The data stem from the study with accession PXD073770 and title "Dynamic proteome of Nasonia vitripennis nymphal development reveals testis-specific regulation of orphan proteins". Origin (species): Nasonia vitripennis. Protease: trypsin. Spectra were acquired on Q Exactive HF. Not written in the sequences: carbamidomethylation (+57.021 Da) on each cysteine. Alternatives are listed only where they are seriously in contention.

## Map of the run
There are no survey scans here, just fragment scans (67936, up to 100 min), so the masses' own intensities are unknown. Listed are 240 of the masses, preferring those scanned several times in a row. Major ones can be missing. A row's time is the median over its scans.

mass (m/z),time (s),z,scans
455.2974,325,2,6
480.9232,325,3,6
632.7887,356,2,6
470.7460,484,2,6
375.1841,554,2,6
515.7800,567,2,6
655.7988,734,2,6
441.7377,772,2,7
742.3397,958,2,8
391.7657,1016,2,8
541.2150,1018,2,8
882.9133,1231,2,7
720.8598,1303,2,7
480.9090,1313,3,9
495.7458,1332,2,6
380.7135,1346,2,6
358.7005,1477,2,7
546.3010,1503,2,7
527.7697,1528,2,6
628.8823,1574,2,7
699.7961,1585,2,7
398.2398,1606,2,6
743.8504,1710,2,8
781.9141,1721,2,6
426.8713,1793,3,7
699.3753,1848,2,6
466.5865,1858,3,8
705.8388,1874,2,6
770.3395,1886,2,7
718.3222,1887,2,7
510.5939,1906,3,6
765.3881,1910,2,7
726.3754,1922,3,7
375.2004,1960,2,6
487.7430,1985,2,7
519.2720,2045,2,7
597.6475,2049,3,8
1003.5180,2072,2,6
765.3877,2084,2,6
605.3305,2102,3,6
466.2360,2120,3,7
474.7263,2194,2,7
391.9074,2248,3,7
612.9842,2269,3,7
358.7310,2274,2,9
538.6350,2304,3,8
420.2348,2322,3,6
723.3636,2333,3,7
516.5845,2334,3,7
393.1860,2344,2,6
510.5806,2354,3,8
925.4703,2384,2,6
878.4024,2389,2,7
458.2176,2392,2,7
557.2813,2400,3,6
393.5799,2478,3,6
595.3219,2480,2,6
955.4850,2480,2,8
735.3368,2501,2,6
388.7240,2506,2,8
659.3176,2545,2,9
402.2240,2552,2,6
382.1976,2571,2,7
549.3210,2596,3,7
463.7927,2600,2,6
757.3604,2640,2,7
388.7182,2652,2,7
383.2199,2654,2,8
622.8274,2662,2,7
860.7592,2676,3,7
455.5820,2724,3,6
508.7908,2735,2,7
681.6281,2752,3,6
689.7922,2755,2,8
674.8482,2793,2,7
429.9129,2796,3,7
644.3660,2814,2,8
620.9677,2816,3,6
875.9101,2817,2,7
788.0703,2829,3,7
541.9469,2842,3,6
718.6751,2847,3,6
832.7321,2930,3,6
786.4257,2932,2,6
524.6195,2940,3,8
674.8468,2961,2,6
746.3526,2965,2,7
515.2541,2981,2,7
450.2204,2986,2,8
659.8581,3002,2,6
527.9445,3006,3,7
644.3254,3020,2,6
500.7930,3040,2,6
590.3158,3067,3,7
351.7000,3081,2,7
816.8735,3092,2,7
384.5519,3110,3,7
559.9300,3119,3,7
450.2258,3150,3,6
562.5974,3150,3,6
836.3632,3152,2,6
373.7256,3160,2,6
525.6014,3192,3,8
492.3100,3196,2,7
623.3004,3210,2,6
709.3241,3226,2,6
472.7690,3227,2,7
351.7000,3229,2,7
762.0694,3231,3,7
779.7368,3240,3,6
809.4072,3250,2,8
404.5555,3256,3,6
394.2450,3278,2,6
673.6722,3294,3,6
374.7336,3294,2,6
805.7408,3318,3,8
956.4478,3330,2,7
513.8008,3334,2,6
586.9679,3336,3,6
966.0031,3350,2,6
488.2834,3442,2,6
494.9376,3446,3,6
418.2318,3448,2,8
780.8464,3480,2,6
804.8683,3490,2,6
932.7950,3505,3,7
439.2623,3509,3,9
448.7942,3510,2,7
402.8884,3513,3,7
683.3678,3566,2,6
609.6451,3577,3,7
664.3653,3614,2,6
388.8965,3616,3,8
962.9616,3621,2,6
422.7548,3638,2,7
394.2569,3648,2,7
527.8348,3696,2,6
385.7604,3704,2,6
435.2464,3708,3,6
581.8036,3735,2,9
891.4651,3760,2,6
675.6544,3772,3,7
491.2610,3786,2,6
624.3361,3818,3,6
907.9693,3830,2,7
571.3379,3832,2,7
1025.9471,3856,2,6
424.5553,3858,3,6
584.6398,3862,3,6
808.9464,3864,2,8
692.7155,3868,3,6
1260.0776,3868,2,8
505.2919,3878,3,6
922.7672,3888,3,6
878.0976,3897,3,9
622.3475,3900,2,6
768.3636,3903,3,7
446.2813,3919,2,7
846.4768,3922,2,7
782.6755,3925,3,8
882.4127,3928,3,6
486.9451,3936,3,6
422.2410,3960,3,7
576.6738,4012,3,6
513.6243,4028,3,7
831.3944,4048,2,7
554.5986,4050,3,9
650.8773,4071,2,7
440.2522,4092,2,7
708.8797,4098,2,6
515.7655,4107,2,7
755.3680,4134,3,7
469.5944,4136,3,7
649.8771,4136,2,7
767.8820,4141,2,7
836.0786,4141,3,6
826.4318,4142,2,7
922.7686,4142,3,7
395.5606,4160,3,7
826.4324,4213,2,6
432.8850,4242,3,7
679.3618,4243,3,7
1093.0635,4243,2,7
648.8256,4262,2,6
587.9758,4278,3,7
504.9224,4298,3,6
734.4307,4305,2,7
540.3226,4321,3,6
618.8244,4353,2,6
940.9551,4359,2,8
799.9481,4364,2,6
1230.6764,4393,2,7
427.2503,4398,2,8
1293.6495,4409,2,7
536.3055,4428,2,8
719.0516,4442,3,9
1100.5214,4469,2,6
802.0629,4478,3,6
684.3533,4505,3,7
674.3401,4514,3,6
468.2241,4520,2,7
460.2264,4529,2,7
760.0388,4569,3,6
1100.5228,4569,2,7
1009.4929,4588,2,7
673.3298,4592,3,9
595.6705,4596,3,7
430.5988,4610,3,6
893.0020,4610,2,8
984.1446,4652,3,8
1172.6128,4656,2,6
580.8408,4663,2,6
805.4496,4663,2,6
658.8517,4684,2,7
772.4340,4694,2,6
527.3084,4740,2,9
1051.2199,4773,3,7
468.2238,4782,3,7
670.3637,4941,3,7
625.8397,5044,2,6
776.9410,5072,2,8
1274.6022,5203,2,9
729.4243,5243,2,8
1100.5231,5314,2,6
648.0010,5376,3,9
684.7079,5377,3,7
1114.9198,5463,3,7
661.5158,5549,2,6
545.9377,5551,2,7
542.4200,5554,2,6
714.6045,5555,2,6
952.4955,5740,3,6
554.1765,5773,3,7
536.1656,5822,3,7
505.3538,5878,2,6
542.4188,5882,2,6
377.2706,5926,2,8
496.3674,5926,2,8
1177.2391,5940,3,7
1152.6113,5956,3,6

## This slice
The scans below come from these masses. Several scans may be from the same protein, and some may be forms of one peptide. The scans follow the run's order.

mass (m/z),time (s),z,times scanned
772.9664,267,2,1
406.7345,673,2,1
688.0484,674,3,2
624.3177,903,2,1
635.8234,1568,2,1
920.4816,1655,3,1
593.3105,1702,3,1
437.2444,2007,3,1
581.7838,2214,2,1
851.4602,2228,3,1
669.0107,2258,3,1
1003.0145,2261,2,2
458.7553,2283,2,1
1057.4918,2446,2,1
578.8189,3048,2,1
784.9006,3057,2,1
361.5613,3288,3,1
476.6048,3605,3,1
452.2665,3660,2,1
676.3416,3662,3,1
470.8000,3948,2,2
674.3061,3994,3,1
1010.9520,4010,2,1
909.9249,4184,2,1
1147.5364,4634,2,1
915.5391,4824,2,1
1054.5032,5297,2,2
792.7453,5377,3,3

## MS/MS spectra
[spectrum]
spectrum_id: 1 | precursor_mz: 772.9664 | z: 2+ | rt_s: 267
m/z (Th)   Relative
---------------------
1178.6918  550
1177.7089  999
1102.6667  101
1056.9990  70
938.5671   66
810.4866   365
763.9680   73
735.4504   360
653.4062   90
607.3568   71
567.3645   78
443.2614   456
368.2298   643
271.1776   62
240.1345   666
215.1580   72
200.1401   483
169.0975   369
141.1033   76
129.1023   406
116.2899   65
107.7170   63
Candidate peptides: unidentified

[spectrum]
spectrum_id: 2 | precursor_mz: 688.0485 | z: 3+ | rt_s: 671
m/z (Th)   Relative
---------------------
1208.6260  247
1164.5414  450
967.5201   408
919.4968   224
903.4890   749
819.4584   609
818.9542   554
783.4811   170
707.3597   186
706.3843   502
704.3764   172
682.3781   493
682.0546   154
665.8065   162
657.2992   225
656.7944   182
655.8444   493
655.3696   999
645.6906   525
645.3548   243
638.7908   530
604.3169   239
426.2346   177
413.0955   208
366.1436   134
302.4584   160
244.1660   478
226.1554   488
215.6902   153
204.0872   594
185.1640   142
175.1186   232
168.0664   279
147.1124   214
Candidate peptides: {"KPAEPKPSTSQQKPVQSPK": "90%"}
Assignments:
mz,ion
147.1124,y1
226.1554,b2
244.1660,y2
426.2346,b4
655.3696,y6
682.0546,precursor-H2O 3+
682.3781,precursor-NH3 3+
704.3764,b13 2+
706.3843,y13 2+
783.4811,y7
818.9542,y15 2+
819.4584,y15 2+ M+1
919.4968,b9-NH3
967.5201,y18 2+

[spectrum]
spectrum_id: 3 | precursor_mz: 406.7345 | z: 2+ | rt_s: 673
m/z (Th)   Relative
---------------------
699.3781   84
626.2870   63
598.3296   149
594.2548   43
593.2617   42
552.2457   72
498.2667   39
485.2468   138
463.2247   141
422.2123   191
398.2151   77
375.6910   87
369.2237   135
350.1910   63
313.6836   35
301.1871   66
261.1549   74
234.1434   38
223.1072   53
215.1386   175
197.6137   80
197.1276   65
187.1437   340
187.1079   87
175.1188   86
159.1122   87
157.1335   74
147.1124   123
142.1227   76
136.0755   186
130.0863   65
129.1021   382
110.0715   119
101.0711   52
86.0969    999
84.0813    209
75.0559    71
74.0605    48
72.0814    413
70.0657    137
Candidate peptides: {"ITLSHNK": "99%"}
Assignments:
mz,ion
74.0605,immonium T
84.0813,immonium K-NH3
86.0969,immonium L/I
110.0715,immonium H
129.1021,y1-H2O
130.0863,y1-NH3
147.1124,y1
187.1437,a2
197.1276,b2-H2O
215.1386,b2
261.1549,y2
350.1910,y6 2+
398.2151,y3
485.2468,y4
598.3296,y5
699.3781,y6

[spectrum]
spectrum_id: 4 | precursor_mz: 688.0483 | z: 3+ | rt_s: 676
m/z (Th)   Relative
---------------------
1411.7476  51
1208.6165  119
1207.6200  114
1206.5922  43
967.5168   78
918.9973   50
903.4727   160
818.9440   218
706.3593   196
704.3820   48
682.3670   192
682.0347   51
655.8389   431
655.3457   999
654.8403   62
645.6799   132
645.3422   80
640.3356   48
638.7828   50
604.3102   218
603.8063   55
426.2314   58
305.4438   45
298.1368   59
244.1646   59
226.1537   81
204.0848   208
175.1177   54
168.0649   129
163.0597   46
Same precursor as scan 2 and at about the same time. Shared peaks include scan 2's b2, b4, b13 2+, y2, y15 2+ and y18 2+.
Candidate peptides: {"KPAEPKPSTSQQKPVQSPK": "90%"}
Assignments:
mz,ion
226.1537,b2
244.1646,y2
298.1368,int(PAE)
426.2314,b4
640.3356,b12 2+
645.3422,y18 3+
645.6799,y18 3+ M+1
682.0347,precursor-H2O 3+
682.3670,precursor-NH3 3+
704.3820,b13 2+
818.9440,y15 2+
918.9973,y17 2+
967.5168,y18 2+
1411.7476,y13

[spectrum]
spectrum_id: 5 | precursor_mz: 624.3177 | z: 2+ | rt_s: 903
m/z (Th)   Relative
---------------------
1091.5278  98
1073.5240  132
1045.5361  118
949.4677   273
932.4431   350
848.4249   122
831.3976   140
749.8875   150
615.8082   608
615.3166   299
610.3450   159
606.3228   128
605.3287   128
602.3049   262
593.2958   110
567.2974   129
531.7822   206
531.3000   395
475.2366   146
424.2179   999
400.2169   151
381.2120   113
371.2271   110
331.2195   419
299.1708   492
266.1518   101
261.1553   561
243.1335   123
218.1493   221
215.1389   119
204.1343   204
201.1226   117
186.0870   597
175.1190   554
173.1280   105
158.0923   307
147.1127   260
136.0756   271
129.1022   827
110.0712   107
Candidate peptides: {"NAITTTDAERR": "99%"}
Assignments:
mz,ion
158.0923,a2
175.1190,y1
186.0870,b2
215.1389,int(IT)
299.1708,b3
331.2195,y2
400.2169,b4
475.2366,y8 2+
531.3000,y4
531.7822,y9 2+
567.2974,y10 2+
602.3049,b6
615.3166,precursor-H2O 2+
615.8082,precursor-NH3 2+
831.3976,y7-NH3
848.4249,y7
932.4431,y8-NH3
949.4677,y8
1045.5361,y9-NH3
1073.5240,b10

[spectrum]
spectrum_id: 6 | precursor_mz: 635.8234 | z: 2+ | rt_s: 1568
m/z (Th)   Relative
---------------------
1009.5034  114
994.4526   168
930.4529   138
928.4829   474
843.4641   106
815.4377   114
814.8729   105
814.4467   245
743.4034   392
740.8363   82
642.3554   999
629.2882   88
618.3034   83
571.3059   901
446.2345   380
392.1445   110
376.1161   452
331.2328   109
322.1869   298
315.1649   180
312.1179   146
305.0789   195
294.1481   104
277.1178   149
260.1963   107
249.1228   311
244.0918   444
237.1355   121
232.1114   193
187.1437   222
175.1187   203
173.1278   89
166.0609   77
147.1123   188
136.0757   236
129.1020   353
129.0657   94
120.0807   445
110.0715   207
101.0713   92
Candidate peptides: {"GADVNATPVPSSR": "99%"}
Assignments:
mz,ion
101.0713,a2
129.0657,b2
175.1187,y1
244.0918,b3
446.2345,y4
629.2882,b7
642.3554,y6
743.4034,y7
814.4467,y8
928.4829,y9

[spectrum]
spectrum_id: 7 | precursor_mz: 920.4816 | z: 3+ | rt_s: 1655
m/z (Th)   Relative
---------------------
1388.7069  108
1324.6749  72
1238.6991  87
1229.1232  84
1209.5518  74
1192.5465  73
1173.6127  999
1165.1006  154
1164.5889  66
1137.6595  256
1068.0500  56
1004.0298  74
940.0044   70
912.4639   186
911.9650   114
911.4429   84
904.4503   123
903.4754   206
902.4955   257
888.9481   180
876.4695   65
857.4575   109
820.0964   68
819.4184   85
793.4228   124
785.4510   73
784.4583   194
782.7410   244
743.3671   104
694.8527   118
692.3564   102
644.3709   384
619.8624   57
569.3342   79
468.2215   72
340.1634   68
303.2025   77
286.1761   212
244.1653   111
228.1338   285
Candidate peptides: {"SVVQPNQQQQQQQTPQKPIAASTPK": "90%"}
Assignments:
mz,ion
228.1338,int(VQ)
244.1653,y2
286.1761,b3
340.1634,int(QPN)
468.2215,int(QPNQ)
569.3342,y11 2+
619.8624,y12 2+
784.4583,y8
940.0044,y17 2+
1004.0298,y18 2+
1068.0500,y19 2+
1137.6595,y11
1164.5889,b21 2+
1165.1006,y21-NH3 2+
1173.6127,y21 2+
1229.1232,y22-NH3 2+
1238.6991,y12

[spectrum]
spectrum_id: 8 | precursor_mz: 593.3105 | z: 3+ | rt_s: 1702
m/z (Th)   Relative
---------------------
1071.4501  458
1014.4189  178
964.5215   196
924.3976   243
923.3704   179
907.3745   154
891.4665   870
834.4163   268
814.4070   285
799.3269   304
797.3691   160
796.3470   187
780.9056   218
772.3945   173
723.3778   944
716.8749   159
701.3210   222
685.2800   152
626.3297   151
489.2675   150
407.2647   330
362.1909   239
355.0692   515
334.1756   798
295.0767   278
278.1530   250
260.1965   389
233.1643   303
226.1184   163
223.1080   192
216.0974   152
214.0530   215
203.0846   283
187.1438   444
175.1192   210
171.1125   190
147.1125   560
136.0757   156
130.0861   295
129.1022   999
Candidate peptides: {"NKENTNILQPHLNDK": "90%"}
Assignments:
mz,ion
129.1022,y1-H2O
130.0861,y1-NH3
147.1125,y1
226.1184,b2-NH3
362.1909,y6 2+
489.2675,y4
626.3297,y5
701.3210,b6
723.3778,y6
814.4070,b7
834.4163,y7-NH3
964.5215,y8

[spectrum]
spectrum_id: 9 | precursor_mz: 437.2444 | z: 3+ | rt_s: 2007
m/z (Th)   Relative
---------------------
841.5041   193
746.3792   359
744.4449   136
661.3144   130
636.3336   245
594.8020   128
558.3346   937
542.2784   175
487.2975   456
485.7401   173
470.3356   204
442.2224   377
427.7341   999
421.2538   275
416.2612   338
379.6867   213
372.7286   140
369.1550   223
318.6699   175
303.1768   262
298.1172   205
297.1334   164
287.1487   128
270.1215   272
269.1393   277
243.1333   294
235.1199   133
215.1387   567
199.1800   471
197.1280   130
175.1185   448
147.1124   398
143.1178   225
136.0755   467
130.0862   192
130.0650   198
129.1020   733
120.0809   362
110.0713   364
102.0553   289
Candidate peptides: {"LLLSHGAEINSR": "90%"}
Assignments:
mz,ion
102.0553,immonium E
110.0713,immonium H
175.1185,y1
199.1800,a2
442.2224,y8 2+
485.7401,y9 2+
542.2784,y10 2+
746.3792,y7

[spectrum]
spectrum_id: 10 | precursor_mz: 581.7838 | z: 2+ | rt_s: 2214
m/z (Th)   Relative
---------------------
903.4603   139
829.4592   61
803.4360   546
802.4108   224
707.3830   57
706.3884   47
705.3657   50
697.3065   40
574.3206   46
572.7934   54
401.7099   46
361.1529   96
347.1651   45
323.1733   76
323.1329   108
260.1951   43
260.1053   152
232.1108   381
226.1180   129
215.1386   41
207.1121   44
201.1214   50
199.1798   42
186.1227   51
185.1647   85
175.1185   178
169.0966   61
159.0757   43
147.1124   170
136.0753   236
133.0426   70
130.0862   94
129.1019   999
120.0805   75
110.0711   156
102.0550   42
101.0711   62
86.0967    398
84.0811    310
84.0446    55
Candidate peptides: {"CVTPMGLQEK": "99%"}
Assignments:
mz,ion
84.0446,immonium E-H2O
84.0811,immonium K-NH3
86.0967,immonium L/I
101.0711,immonium Q
102.0550,immonium E
129.1019,y1-H2O
130.0862,y1-NH3
133.0426,a1
147.1124,y1
232.1108,a2
260.1053,b2
361.1529,b3
401.7099,y7 2+
574.3206,y5
705.3657,y6
802.4108,y7
903.4603,y8

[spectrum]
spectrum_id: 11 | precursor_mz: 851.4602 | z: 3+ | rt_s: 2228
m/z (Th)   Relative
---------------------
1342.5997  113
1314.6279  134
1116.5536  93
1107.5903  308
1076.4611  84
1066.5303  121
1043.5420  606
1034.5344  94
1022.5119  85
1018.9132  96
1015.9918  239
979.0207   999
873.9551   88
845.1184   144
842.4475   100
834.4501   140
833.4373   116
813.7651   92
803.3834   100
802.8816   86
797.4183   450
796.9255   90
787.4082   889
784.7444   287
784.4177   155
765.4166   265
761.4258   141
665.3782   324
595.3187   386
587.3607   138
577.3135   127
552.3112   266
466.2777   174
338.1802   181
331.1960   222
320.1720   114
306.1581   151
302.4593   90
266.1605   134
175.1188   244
Candidate peptides: no confident match

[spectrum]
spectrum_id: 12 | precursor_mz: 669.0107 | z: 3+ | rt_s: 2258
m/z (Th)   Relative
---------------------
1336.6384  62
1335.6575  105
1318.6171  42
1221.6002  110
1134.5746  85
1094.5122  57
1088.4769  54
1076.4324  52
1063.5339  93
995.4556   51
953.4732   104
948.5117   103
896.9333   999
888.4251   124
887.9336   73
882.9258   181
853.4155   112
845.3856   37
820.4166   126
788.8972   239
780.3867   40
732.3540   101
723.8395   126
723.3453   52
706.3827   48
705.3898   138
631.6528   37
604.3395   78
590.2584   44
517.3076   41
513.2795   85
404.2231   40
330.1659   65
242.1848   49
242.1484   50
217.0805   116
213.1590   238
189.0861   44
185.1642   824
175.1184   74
Candidate peptides: {"VISELQNSADKDTSLQTR": "99%"}
Assignments:
mz,ion
175.1184,y1
185.1642,a2
189.0861,int(TS)
213.1590,b2
217.0805,int(SE)
242.1484,int(LQ)
330.1659,int(ISE)
404.2231,y3
517.3076,y4
604.3395,y5
705.3898,y6
723.3453,y13-H2O 2+
723.8395,y13-NH3 2+
732.3540,y13 2+
780.3867,y14-NH3 2+
788.8972,y14 2+
820.4166,y7
853.4155,y15 2+
887.9336,y16-H2O 2+
888.4251,y16-NH3 2+
896.9333,y16 2+
948.5117,y8
953.4732,y17 2+
1063.5339,y9
1134.5746,y10
1221.6002,y11
1318.6171,y12-NH3
1335.6575,y12

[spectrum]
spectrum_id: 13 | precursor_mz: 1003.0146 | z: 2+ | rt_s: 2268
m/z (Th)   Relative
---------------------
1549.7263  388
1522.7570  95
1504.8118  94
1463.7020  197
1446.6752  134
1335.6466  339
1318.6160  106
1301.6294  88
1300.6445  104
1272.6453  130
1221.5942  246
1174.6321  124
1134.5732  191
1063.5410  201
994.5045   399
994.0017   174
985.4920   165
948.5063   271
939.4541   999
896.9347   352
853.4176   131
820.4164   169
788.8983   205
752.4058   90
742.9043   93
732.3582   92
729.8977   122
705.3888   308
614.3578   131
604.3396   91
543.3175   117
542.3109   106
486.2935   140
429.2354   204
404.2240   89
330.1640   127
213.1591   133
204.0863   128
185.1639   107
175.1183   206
The same neutral mass as scan 12, at another charge and at about the same time. Shared peaks include scan 12's y9, y10, y11, y12, y13 2+, y14 2+, y15 2+ and y16 2+.
Candidate peptides: {"VISELQNSADKDTSLQTR": "99%"}
Assignments:
mz,ion
175.1183,y1
185.1639,a2
213.1591,b2
330.1640,int(ISE)
404.2240,y3
429.2354,b4
542.3109,b5
604.3396,y5
705.3888,y6
732.3582,y13 2+
788.8983,y14 2+
820.4164,y7
853.4176,y15 2+
896.9347,y16 2+
948.5063,y8
994.0017,precursor-H2O 2+
994.5045,precursor-NH3 2+
1063.5410,y9
1134.5732,y10
1221.5942,y11
1272.6453,a12
1300.6445,b12
1318.6160,y12-NH3
1335.6466,y12
1446.6752,y13-NH3
1463.7020,y13

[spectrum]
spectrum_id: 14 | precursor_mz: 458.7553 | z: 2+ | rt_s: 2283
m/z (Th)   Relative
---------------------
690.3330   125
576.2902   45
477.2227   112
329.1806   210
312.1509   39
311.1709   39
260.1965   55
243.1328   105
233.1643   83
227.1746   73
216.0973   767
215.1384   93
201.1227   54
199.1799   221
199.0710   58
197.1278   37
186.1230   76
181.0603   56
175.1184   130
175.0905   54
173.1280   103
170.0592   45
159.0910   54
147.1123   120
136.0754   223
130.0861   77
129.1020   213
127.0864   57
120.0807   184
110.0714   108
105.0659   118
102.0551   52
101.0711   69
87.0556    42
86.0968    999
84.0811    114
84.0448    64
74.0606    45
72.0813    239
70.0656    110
Candidate peptides: {"ILNVGMNR": "99%"}
Assignments:
mz,ion
72.0813,immonium V
86.0968,immonium L/I
87.0556,immonium N
175.1184,y1
199.1799,a2
227.1746,b2
477.2227,y4
576.2902,y5
690.3330,y6

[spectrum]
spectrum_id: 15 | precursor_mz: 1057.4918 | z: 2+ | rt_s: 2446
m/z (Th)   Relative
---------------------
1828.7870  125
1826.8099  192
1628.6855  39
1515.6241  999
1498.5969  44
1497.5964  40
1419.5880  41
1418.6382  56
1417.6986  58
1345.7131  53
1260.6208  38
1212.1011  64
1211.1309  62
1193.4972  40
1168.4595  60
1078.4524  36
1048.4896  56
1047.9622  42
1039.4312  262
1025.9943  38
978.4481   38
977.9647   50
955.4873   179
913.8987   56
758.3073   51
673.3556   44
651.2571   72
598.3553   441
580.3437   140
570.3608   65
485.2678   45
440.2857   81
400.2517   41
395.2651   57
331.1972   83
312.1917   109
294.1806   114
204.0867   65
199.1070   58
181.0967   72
Candidate peptides: not identified
Part of the spectrum fits: SAKPTIPSYEPYQCCPSK/2 at m/z 1056.99, with y3 331.1972, b6 598.3553, y5 651.2571, y8 1039.4312, y12 1515.6241, y15 1826.8099

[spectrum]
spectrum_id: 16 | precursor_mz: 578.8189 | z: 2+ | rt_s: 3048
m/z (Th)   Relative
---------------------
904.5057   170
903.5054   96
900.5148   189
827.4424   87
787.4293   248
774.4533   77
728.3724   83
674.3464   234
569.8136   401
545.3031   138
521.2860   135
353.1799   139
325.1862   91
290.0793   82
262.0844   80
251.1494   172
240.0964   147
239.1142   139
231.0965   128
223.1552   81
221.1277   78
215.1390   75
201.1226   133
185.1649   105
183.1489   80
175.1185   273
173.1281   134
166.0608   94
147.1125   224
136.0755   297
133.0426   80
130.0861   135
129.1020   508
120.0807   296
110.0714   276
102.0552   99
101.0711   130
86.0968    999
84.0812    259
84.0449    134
Candidate peptides: {"QQILEELQR": "99%"}
Assignments:
mz,ion
84.0449,immonium E-H2O
86.0968,immonium L/I
101.0711,a1
102.0552,immonium E
175.1185,y1
239.1142,b2-H2O
240.0964,b2-NH3
353.1799,b3-NH3
545.3031,y4
569.8136,precursor-H2O 2+
674.3464,y5
787.4293,y6
900.5148,y7

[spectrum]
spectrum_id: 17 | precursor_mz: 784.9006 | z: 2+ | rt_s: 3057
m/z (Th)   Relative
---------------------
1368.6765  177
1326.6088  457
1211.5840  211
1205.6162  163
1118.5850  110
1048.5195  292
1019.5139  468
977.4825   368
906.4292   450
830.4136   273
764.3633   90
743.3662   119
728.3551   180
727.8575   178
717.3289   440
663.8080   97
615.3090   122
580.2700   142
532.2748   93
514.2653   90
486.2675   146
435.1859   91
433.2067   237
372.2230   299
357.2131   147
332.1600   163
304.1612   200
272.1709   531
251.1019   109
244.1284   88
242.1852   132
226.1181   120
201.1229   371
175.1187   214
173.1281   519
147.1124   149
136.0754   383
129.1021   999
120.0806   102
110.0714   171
Candidate peptides: {"TVYSVIYQENPQK": "99%"}
Assignments:
mz,ion
129.1021,y1-H2O
136.0754,immonium Y
147.1124,y1
173.1281,a2
201.1229,b2
372.2230,y3
433.2067,b4-H2O
486.2675,y4
532.2748,b5-H2O
615.3090,y5
743.3662,y6
906.4292,y7
1019.5139,y8
1118.5850,y9
1205.6162,y10
1368.6765,y11
Probably co-isolated: IKDYAFIHFEER/2 at m/z 784.40, with y1 175.1187, b2 242.1852, y2 304.1612, b3 357.2131, y4 580.2700, y5 717.3289, y6 830.4136, y7 977.4825, y8 1048.5195, y9 1211.5840, y10 1326.6088

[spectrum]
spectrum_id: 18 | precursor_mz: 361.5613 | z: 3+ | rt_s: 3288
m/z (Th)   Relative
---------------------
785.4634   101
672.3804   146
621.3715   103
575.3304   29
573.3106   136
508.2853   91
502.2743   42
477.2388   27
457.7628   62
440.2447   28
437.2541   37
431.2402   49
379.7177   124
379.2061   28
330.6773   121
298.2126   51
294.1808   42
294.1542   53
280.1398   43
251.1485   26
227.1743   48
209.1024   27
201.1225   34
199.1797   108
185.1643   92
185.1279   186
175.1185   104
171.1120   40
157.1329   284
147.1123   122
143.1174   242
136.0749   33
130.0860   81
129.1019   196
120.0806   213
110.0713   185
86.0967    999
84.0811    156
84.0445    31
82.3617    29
Candidate peptides: {"IAILVAAHFK": "99%"}
Assignments:
mz,ion
84.0811,immonium K-NH3
86.0967,immonium L/I
110.0713,immonium H
120.0806,immonium F
129.1019,y1-H2O
130.0860,y1-NH3
143.1174,int(VA-CO)
147.1123,y1
157.1329,a2
171.1120,int(VA)
185.1279,b2
199.1797,int(IL-CO)
209.1024,int(AH)
227.1743,int(IL)
280.1398,int(AAH)
294.1808,y2
298.2126,b3
379.2061,int(VAAH)
431.2402,y3
502.2743,y4
573.3106,y5
672.3804,y6
785.4634,y7

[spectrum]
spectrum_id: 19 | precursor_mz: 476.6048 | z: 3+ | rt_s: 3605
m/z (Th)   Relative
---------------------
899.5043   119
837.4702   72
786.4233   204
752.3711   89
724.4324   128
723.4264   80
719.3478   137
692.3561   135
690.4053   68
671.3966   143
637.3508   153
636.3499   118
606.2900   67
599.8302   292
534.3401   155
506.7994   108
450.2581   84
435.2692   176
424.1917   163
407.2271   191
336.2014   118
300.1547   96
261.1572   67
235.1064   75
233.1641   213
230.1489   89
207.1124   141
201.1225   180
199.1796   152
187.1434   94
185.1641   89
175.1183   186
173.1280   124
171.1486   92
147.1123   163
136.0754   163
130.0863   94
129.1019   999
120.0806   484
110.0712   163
Candidate peptides: {"TKADILDHVLFR": "99%"}
Assignments:
mz,ion
110.0712,immonium H
120.0806,immonium F
175.1183,y1
230.1489,b2
300.1547,int(ADI)
336.2014,y5 2+
435.2692,y3
450.2581,y7 2+
506.7994,y8 2+
534.3401,y4
599.8302,y10 2+
671.3966,y5
786.4233,y6
899.5043,y7

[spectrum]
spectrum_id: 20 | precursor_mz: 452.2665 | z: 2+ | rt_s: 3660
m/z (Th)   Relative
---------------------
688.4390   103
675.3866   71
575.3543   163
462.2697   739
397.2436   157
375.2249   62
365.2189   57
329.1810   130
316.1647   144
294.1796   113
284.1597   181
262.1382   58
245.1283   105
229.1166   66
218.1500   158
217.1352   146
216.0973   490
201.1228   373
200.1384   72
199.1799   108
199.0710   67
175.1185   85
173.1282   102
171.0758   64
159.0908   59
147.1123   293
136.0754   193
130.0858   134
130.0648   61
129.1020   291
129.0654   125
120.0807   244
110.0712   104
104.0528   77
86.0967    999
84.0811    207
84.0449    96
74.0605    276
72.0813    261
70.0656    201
Candidate peptides: {"TNLLPFAK": "99%"}
Assignments:
mz,ion
70.0656,immonium P
74.0605,a1
84.0811,immonium K-NH3
86.0967,immonium L/I
120.0807,immonium F
129.1020,y1-H2O
130.0858,y1-NH3
147.1123,y1
199.0710,b2-NH3
200.1384,y2-H2O
201.1228,y2-NH3
216.0973,b2
217.1352,int(PF-CO)
218.1500,y2
245.1283,int(PF)
316.1647,int(PFA)
329.1810,b3
365.2189,y3
462.2697,y4
575.3543,y5
688.4390,y6

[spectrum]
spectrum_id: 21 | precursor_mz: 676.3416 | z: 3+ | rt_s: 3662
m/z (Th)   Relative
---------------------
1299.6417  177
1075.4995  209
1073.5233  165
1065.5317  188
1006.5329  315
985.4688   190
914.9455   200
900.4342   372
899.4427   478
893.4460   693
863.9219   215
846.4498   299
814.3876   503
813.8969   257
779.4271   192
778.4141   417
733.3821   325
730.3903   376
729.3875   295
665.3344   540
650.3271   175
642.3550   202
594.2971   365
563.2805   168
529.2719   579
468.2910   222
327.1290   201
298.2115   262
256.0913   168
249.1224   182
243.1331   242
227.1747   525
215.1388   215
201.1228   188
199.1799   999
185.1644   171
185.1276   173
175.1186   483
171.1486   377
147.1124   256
Candidate peptides: {"VVEILFNHGADIEAQSER": "60%", "LSLSSLSNSSLSRGNYGER": "10%"}
Different peptides fit this precursor.
Assignments (top candidate):
mz,ion
171.1486,a2
175.1186,y1
914.9455,y16 2+
1075.4995,y10

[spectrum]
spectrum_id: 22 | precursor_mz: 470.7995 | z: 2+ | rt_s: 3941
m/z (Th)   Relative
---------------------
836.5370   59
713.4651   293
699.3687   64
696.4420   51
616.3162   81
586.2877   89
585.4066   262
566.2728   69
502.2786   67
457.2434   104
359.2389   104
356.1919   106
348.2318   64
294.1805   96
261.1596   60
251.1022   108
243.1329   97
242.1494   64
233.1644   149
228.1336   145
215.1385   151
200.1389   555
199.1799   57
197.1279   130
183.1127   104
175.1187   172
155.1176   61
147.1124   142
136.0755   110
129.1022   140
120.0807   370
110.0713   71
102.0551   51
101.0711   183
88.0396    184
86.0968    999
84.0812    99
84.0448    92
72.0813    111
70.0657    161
Candidate peptides: {"NLQILALR": "95%"}
Assignments:
mz,ion
84.0448,immonium Q-NH3
86.0968,immonium L/I
101.0711,immonium Q
175.1187,y1
200.1389,a2
228.1336,b2
242.1494,int(LQ)
356.1919,b3
359.2389,y3
585.4066,y5
696.4420,y6-NH3
713.4651,y6

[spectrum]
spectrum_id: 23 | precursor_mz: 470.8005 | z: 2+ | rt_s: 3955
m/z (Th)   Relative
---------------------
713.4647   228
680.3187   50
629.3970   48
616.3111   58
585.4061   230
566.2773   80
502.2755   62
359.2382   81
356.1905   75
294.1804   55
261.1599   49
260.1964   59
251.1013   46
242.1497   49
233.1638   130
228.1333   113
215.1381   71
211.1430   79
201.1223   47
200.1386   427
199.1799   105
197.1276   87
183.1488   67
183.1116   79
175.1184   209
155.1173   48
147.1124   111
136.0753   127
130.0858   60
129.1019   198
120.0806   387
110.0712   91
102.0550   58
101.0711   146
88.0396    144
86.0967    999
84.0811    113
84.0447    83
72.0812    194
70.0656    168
The same precursor as scan 22 and at about the same time. Shared peaks include scan 22's b2, b3, y1, y3, y5 and y6.
Candidate peptides: {"NLQILALR": "95%"}
Assignments:
mz,ion
84.0447,immonium Q-NH3
86.0967,immonium L/I
101.0711,immonium Q
175.1184,y1
200.1386,a2
228.1333,b2
242.1497,int(LQ)
356.1905,b3
359.2382,y3
585.4061,y5
713.4647,y6

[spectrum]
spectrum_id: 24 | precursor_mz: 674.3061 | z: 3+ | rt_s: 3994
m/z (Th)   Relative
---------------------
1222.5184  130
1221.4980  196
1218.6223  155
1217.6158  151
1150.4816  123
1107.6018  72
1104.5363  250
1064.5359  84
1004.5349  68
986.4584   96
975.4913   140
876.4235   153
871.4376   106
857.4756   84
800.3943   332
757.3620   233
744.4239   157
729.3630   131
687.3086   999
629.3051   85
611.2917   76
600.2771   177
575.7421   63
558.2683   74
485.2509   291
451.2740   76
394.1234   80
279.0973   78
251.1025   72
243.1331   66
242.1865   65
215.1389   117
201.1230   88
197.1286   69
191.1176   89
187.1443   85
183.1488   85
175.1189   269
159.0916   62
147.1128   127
Candidate peptides: {"AFTHTAQYDDAISDYFR": "99%"}
Assignments:
mz,ion
175.1189,y1
191.1176,a2
201.1230,int(IS)
251.1025,int(YD-CO)
279.0973,int(YD)
394.1234,int(YDD)
485.2509,y3
558.2683,b5
575.7421,b10 2+
600.2771,y4
611.2917,b6-H2O
629.3051,b6
687.3086,y5
729.3630,a7
757.3620,b7
800.3943,y6
871.4376,y7
986.4584,y8
1150.4816,b10

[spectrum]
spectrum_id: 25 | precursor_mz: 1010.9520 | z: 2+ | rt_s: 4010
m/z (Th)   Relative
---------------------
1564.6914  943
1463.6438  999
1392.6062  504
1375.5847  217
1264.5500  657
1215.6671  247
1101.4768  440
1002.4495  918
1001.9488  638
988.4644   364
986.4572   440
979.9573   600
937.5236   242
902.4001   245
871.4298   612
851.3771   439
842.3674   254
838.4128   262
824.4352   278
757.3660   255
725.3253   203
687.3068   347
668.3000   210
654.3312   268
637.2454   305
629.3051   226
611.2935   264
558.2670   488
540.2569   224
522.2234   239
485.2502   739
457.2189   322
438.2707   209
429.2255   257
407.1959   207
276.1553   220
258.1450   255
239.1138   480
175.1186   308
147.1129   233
Same neutral mass as scan 24, at another charge and at about the same time. Shared peaks include scan 24's b5, b6, b7, y1, y3, y5, y7 and y8.
Candidate peptides: {"AFTHTAQYDDAISDYFR": "99%"}
Assignments:
mz,ion
175.1186,y1
239.1138,int(TH)
429.2255,a4
457.2189,b4
485.2502,y3
540.2569,b5-H2O
558.2670,b5
611.2935,b6-H2O
629.3051,b6
687.3068,y5
757.3660,b7
842.3674,y14-H2O 2+
851.3771,y14 2+
871.4298,y7
986.4572,y8
1001.9488,precursor-H2O 2+
1002.4495,precursor-NH3 2+
1101.4768,y9
1264.5500,y10
1375.5847,y11-NH3
1392.6062,y11
1463.6438,y12
1564.6914,y13

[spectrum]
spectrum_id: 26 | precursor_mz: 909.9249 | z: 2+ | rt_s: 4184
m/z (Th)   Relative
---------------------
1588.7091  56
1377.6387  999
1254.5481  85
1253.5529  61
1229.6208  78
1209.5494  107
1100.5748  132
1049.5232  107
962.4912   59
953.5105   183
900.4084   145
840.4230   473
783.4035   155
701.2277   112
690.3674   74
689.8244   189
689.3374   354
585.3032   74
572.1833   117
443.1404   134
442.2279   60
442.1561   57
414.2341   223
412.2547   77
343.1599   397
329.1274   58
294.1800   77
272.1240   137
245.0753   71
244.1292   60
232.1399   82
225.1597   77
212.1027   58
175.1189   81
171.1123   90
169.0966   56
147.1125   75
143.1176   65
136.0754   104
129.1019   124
Candidate peptides: {"QTDDEEFLGPTYQFK isolated at M+1": "99%"}
Assignments:
mz,ion
129.1019,y1-H2O
136.0754,immonium Y
147.1125,y1
212.1027,b2-H2O
294.1800,y2
442.1561,b4-H2O
443.1404,b4-NH3
572.1833,b5-NH3
585.3032,y4
701.2277,b6-NH3
783.4035,y6
840.4230,y7
900.4084,precursor-H2O 2+
953.5105,y8
1100.5748,y9
1229.6208,y10
1588.7091,y13

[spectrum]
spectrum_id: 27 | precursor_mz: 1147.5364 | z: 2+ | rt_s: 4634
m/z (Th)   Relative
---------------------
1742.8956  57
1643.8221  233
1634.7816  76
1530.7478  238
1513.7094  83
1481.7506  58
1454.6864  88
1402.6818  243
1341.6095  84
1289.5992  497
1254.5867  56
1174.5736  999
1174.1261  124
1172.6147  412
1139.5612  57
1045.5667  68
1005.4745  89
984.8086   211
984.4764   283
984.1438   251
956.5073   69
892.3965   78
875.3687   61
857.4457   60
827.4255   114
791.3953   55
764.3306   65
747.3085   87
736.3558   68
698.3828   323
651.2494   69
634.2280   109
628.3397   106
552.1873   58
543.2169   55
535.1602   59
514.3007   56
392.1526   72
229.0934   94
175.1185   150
Candidate peptides: {"NGGYCVLQIDPSYEPSPIER": "99%"}
Assignments:
mz,ion
175.1185,y1
229.0934,b3
392.1526,b4
514.3007,y4
535.1602,b5-NH3
552.1873,b5
634.2280,b6-NH3
651.2494,b6
698.3828,y6
747.3085,b7-NH3
764.3306,b7
827.4255,y7
875.3687,b8-NH3
892.3965,b8
1005.4745,b9
1174.5736,y10
1289.5992,y11
1402.6818,y12
1513.7094,y13-NH3
1530.7478,y13
1643.8221,y14
1742.8956,y15

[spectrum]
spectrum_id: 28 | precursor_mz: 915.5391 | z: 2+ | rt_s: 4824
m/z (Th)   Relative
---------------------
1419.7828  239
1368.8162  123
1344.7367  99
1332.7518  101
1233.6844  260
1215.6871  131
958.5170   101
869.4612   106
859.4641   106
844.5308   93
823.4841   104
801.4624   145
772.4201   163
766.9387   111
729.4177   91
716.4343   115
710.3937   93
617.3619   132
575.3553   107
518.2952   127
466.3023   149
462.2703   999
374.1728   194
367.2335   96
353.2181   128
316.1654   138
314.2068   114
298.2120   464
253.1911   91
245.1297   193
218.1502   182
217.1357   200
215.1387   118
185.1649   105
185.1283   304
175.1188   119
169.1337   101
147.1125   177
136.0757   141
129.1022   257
Relative to scan 20, the neutral mass is about 926.55 Da heavier. The peaks in common include scan 20's y1, y2, y4 and y5.
Candidate peptides: {"LALLSVSDKTNLLPFAK": "99%"}
Assignments:
mz,ion
129.1022,y1-H2O
147.1125,y1
185.1283,b2
217.1357,int(PF-CO)
218.1502,y2
245.1297,int(PF)
298.2120,b3
314.2068,int(LLS)
316.1654,int(PFA)
462.2703,y4
575.3553,y5
710.3937,y13 2+
766.9387,y14 2+
823.4841,y15 2+
1233.6844,y11
1332.7518,y12
1368.8162,b13
1419.7828,y13

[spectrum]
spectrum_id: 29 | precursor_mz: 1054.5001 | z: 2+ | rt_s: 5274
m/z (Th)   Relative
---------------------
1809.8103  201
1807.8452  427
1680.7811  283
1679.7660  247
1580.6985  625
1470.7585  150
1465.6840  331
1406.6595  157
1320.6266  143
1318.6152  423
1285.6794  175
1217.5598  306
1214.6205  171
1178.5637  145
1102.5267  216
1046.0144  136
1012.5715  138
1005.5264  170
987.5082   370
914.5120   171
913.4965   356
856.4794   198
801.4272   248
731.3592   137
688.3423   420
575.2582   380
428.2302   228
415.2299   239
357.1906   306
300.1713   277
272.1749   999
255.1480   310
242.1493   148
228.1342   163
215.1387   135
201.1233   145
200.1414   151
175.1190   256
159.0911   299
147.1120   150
Candidate peptides: {"WIGAVDFTDDWLLCGGGPK isolated at M+1": "99%"}
Assignments:
mz,ion
147.1120,y1
159.0911,immonium W
228.1342,int(GAV)
242.1493,int(IGA)
272.1749,a2
300.1713,b2
357.1906,b3
415.2299,y5
428.2302,b4
575.2582,y6
688.3423,y7
801.4272,y8
987.5082,y9
1102.5267,y10
1217.5598,y11
1318.6152,y12
1465.6840,y13
1580.6985,y14
1679.7660,y15
1680.7811,y15 M+1
1807.8452,y17

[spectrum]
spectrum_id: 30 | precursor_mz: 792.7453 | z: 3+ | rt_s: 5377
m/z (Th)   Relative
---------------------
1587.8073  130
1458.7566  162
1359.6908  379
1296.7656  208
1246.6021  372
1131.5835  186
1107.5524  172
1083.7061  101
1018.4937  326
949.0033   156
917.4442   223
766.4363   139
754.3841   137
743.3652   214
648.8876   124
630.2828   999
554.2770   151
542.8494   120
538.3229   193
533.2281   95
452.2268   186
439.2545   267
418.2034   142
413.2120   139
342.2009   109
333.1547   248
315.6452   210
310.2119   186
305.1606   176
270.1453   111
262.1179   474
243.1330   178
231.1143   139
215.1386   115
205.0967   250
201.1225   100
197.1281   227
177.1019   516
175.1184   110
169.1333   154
Candidate peptides: {"GFGAFPVLEVLDLTYNNLHEK": "99%"}
Assignments:
mz,ion
169.1333,int(PV-CO)
177.1019,a2
197.1281,int(PV)
205.0967,b2
215.1386,int(LT)
243.1330,int(LE)
262.1179,b3
305.1606,a4
310.2119,int(PVL)
333.1547,b4
342.2009,int(VLE)
413.2120,y3
439.2545,int(PVLE)
538.3229,int(PVLEV)
754.3841,y6
917.4442,y7
949.0033,y16 2+
1018.4937,y8
1131.5835,y9
1246.6021,y10
1359.6908,y11
1458.7566,y12
1587.8073,y13

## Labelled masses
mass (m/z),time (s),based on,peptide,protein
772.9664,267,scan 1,unassigned,-
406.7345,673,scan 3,ITLSHNK,Ras suppressor protein 1 (A0A7M7G6H9)
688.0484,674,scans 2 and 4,KPAEPKPSTSQQKPVQSPK,Death-inducer obliterator 1 (A0A7M7H910)
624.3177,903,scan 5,NAITTTDAERR,Phosphoacetylglucosamine mutase (A0A7M7IQB0)
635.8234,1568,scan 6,GADVNATPVPSSR,K Homology domain-containing protein (A0A7M7QDR9)
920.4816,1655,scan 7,SVVQPNQQQQQQQTPQKPIAASTPK,Death-inducer obliterator 1 (A0A7M7H910)
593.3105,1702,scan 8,NKENTNILQPHLNDK,THO complex subunit 6 (A0A7M7G349)
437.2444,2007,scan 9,LLLSHGAEINSR,K Homology domain-containing protein (A0A7M7QDR9)
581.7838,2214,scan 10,CVTPMGLQEK,Phosphoacetylglucosamine mutase (A0A7M7IQB0)
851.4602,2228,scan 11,unassigned,-
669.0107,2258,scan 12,VISELQNSADKDTSLQTR,Bifunctional purine biosynthesis protein ATIC (A0A7M7GCM5)
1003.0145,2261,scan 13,VISELQNSADKDTSLQTR,Bifunctional purine biosynthesis protein ATIC (A0A7M7GCM5)
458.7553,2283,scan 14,ILNVGMNR,Ras suppressor protein 1 (A0A7M7G6H9)
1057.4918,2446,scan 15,unassigned,-
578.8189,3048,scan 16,QQILEELQR,K Homology domain-containing protein (A0A7M7QDR9)
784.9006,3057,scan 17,TVYSVIYQENPQK,THO complex subunit 6 (A0A7M7G349)
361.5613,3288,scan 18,IAILVAAHFK,Phosphoacetylglucosamine mutase (A0A7M7IQB0)
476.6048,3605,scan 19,TKADILDHVLFR,Phosphoacetylglucosamine mutase (A0A7M7IQB0)
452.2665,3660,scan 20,TNLLPFAK,Bifunctional purine biosynthesis protein ATIC (A0A7M7GCM5)
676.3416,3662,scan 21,VVEILFNHGADIEAQSER (uncertain),"K Homology domain-containing protein (A0A7M7QDR9), if the peptide is right"
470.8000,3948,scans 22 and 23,NLQILALR,Ras suppressor protein 1 (A0A7M7G6H9)
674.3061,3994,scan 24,AFTHTAQYDDAISDYFR,Bifunctional purine biosynthesis protein ATIC (A0A7M7GCM5)
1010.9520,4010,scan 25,AFTHTAQYDDAISDYFR,Bifunctional purine biosynthesis protein ATIC (A0A7M7GCM5)
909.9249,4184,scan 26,QTDDEEFLGPTYQFK isolated at M+1,THO complex subunit 6 (A0A7M7G349)
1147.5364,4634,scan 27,NGGYCVLQIDPSYEPSPIER,Bifunctional purine biosynthesis protein ATIC (A0A7M7GCM5)
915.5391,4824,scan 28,LALLSVSDKTNLLPFAK,Bifunctional purine biosynthesis protein ATIC (A0A7M7GCM5)
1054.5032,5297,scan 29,WIGAVDFTDDWLLCGGGPK isolated at M+1,THO complex subunit 6 (A0A7M7G349)
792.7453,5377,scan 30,GFGAFPVLEVLDLTYNNLHEK,Ras suppressor protein 1 (A0A7M7G6H9)

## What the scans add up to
- Scans 2, 4 and 7: 2 peptides of Death-inducer obliterator 1 (100679883, A0A7M7H910). These scans cover residues 1265-1289 and 1295-1313 of its 2214 residues.
- Scans 3, 14, 22, 23 and 30: 4 peptides of Ras suppressor protein 1 (100121535, A0A7M7G6H9). These scans cover residues 60-66, 105-112, 119-139 and 173-180 of its 287 residues.
- Scans 5, 10, 18 and 19: 4 peptides of Phosphoacetylglucosamine mutase (100117559, A0A7M7IQB0). These scans cover residues 39-50, 309-318 and 470-490 of its 551 residues.
- Scans 6, 9 and 16: 3 peptides of K Homology domain-containing protein (A0A7M7QDR9). These scans cover residues 641-649, 1385-1396 and 1492-1504 of its 2741 residues. Scan 21 may belong here too.
- Scans 8, 17, 26 and 29: 4 peptides of THO complex subunit 6 (A0A7M7G349). These scans cover residues 54-68, 197-211, 220-238 and 298-310 of its 337 residues.
- Scans 12, 13, 20, 24, 25, 27 and 28: 5 peptides of Bifunctional purine biosynthesis protein ATIC (100116524, A0A7M7GCM5). These scans cover residues 6-22, 154-171, 178-194 and 359-378 of its 592 residues.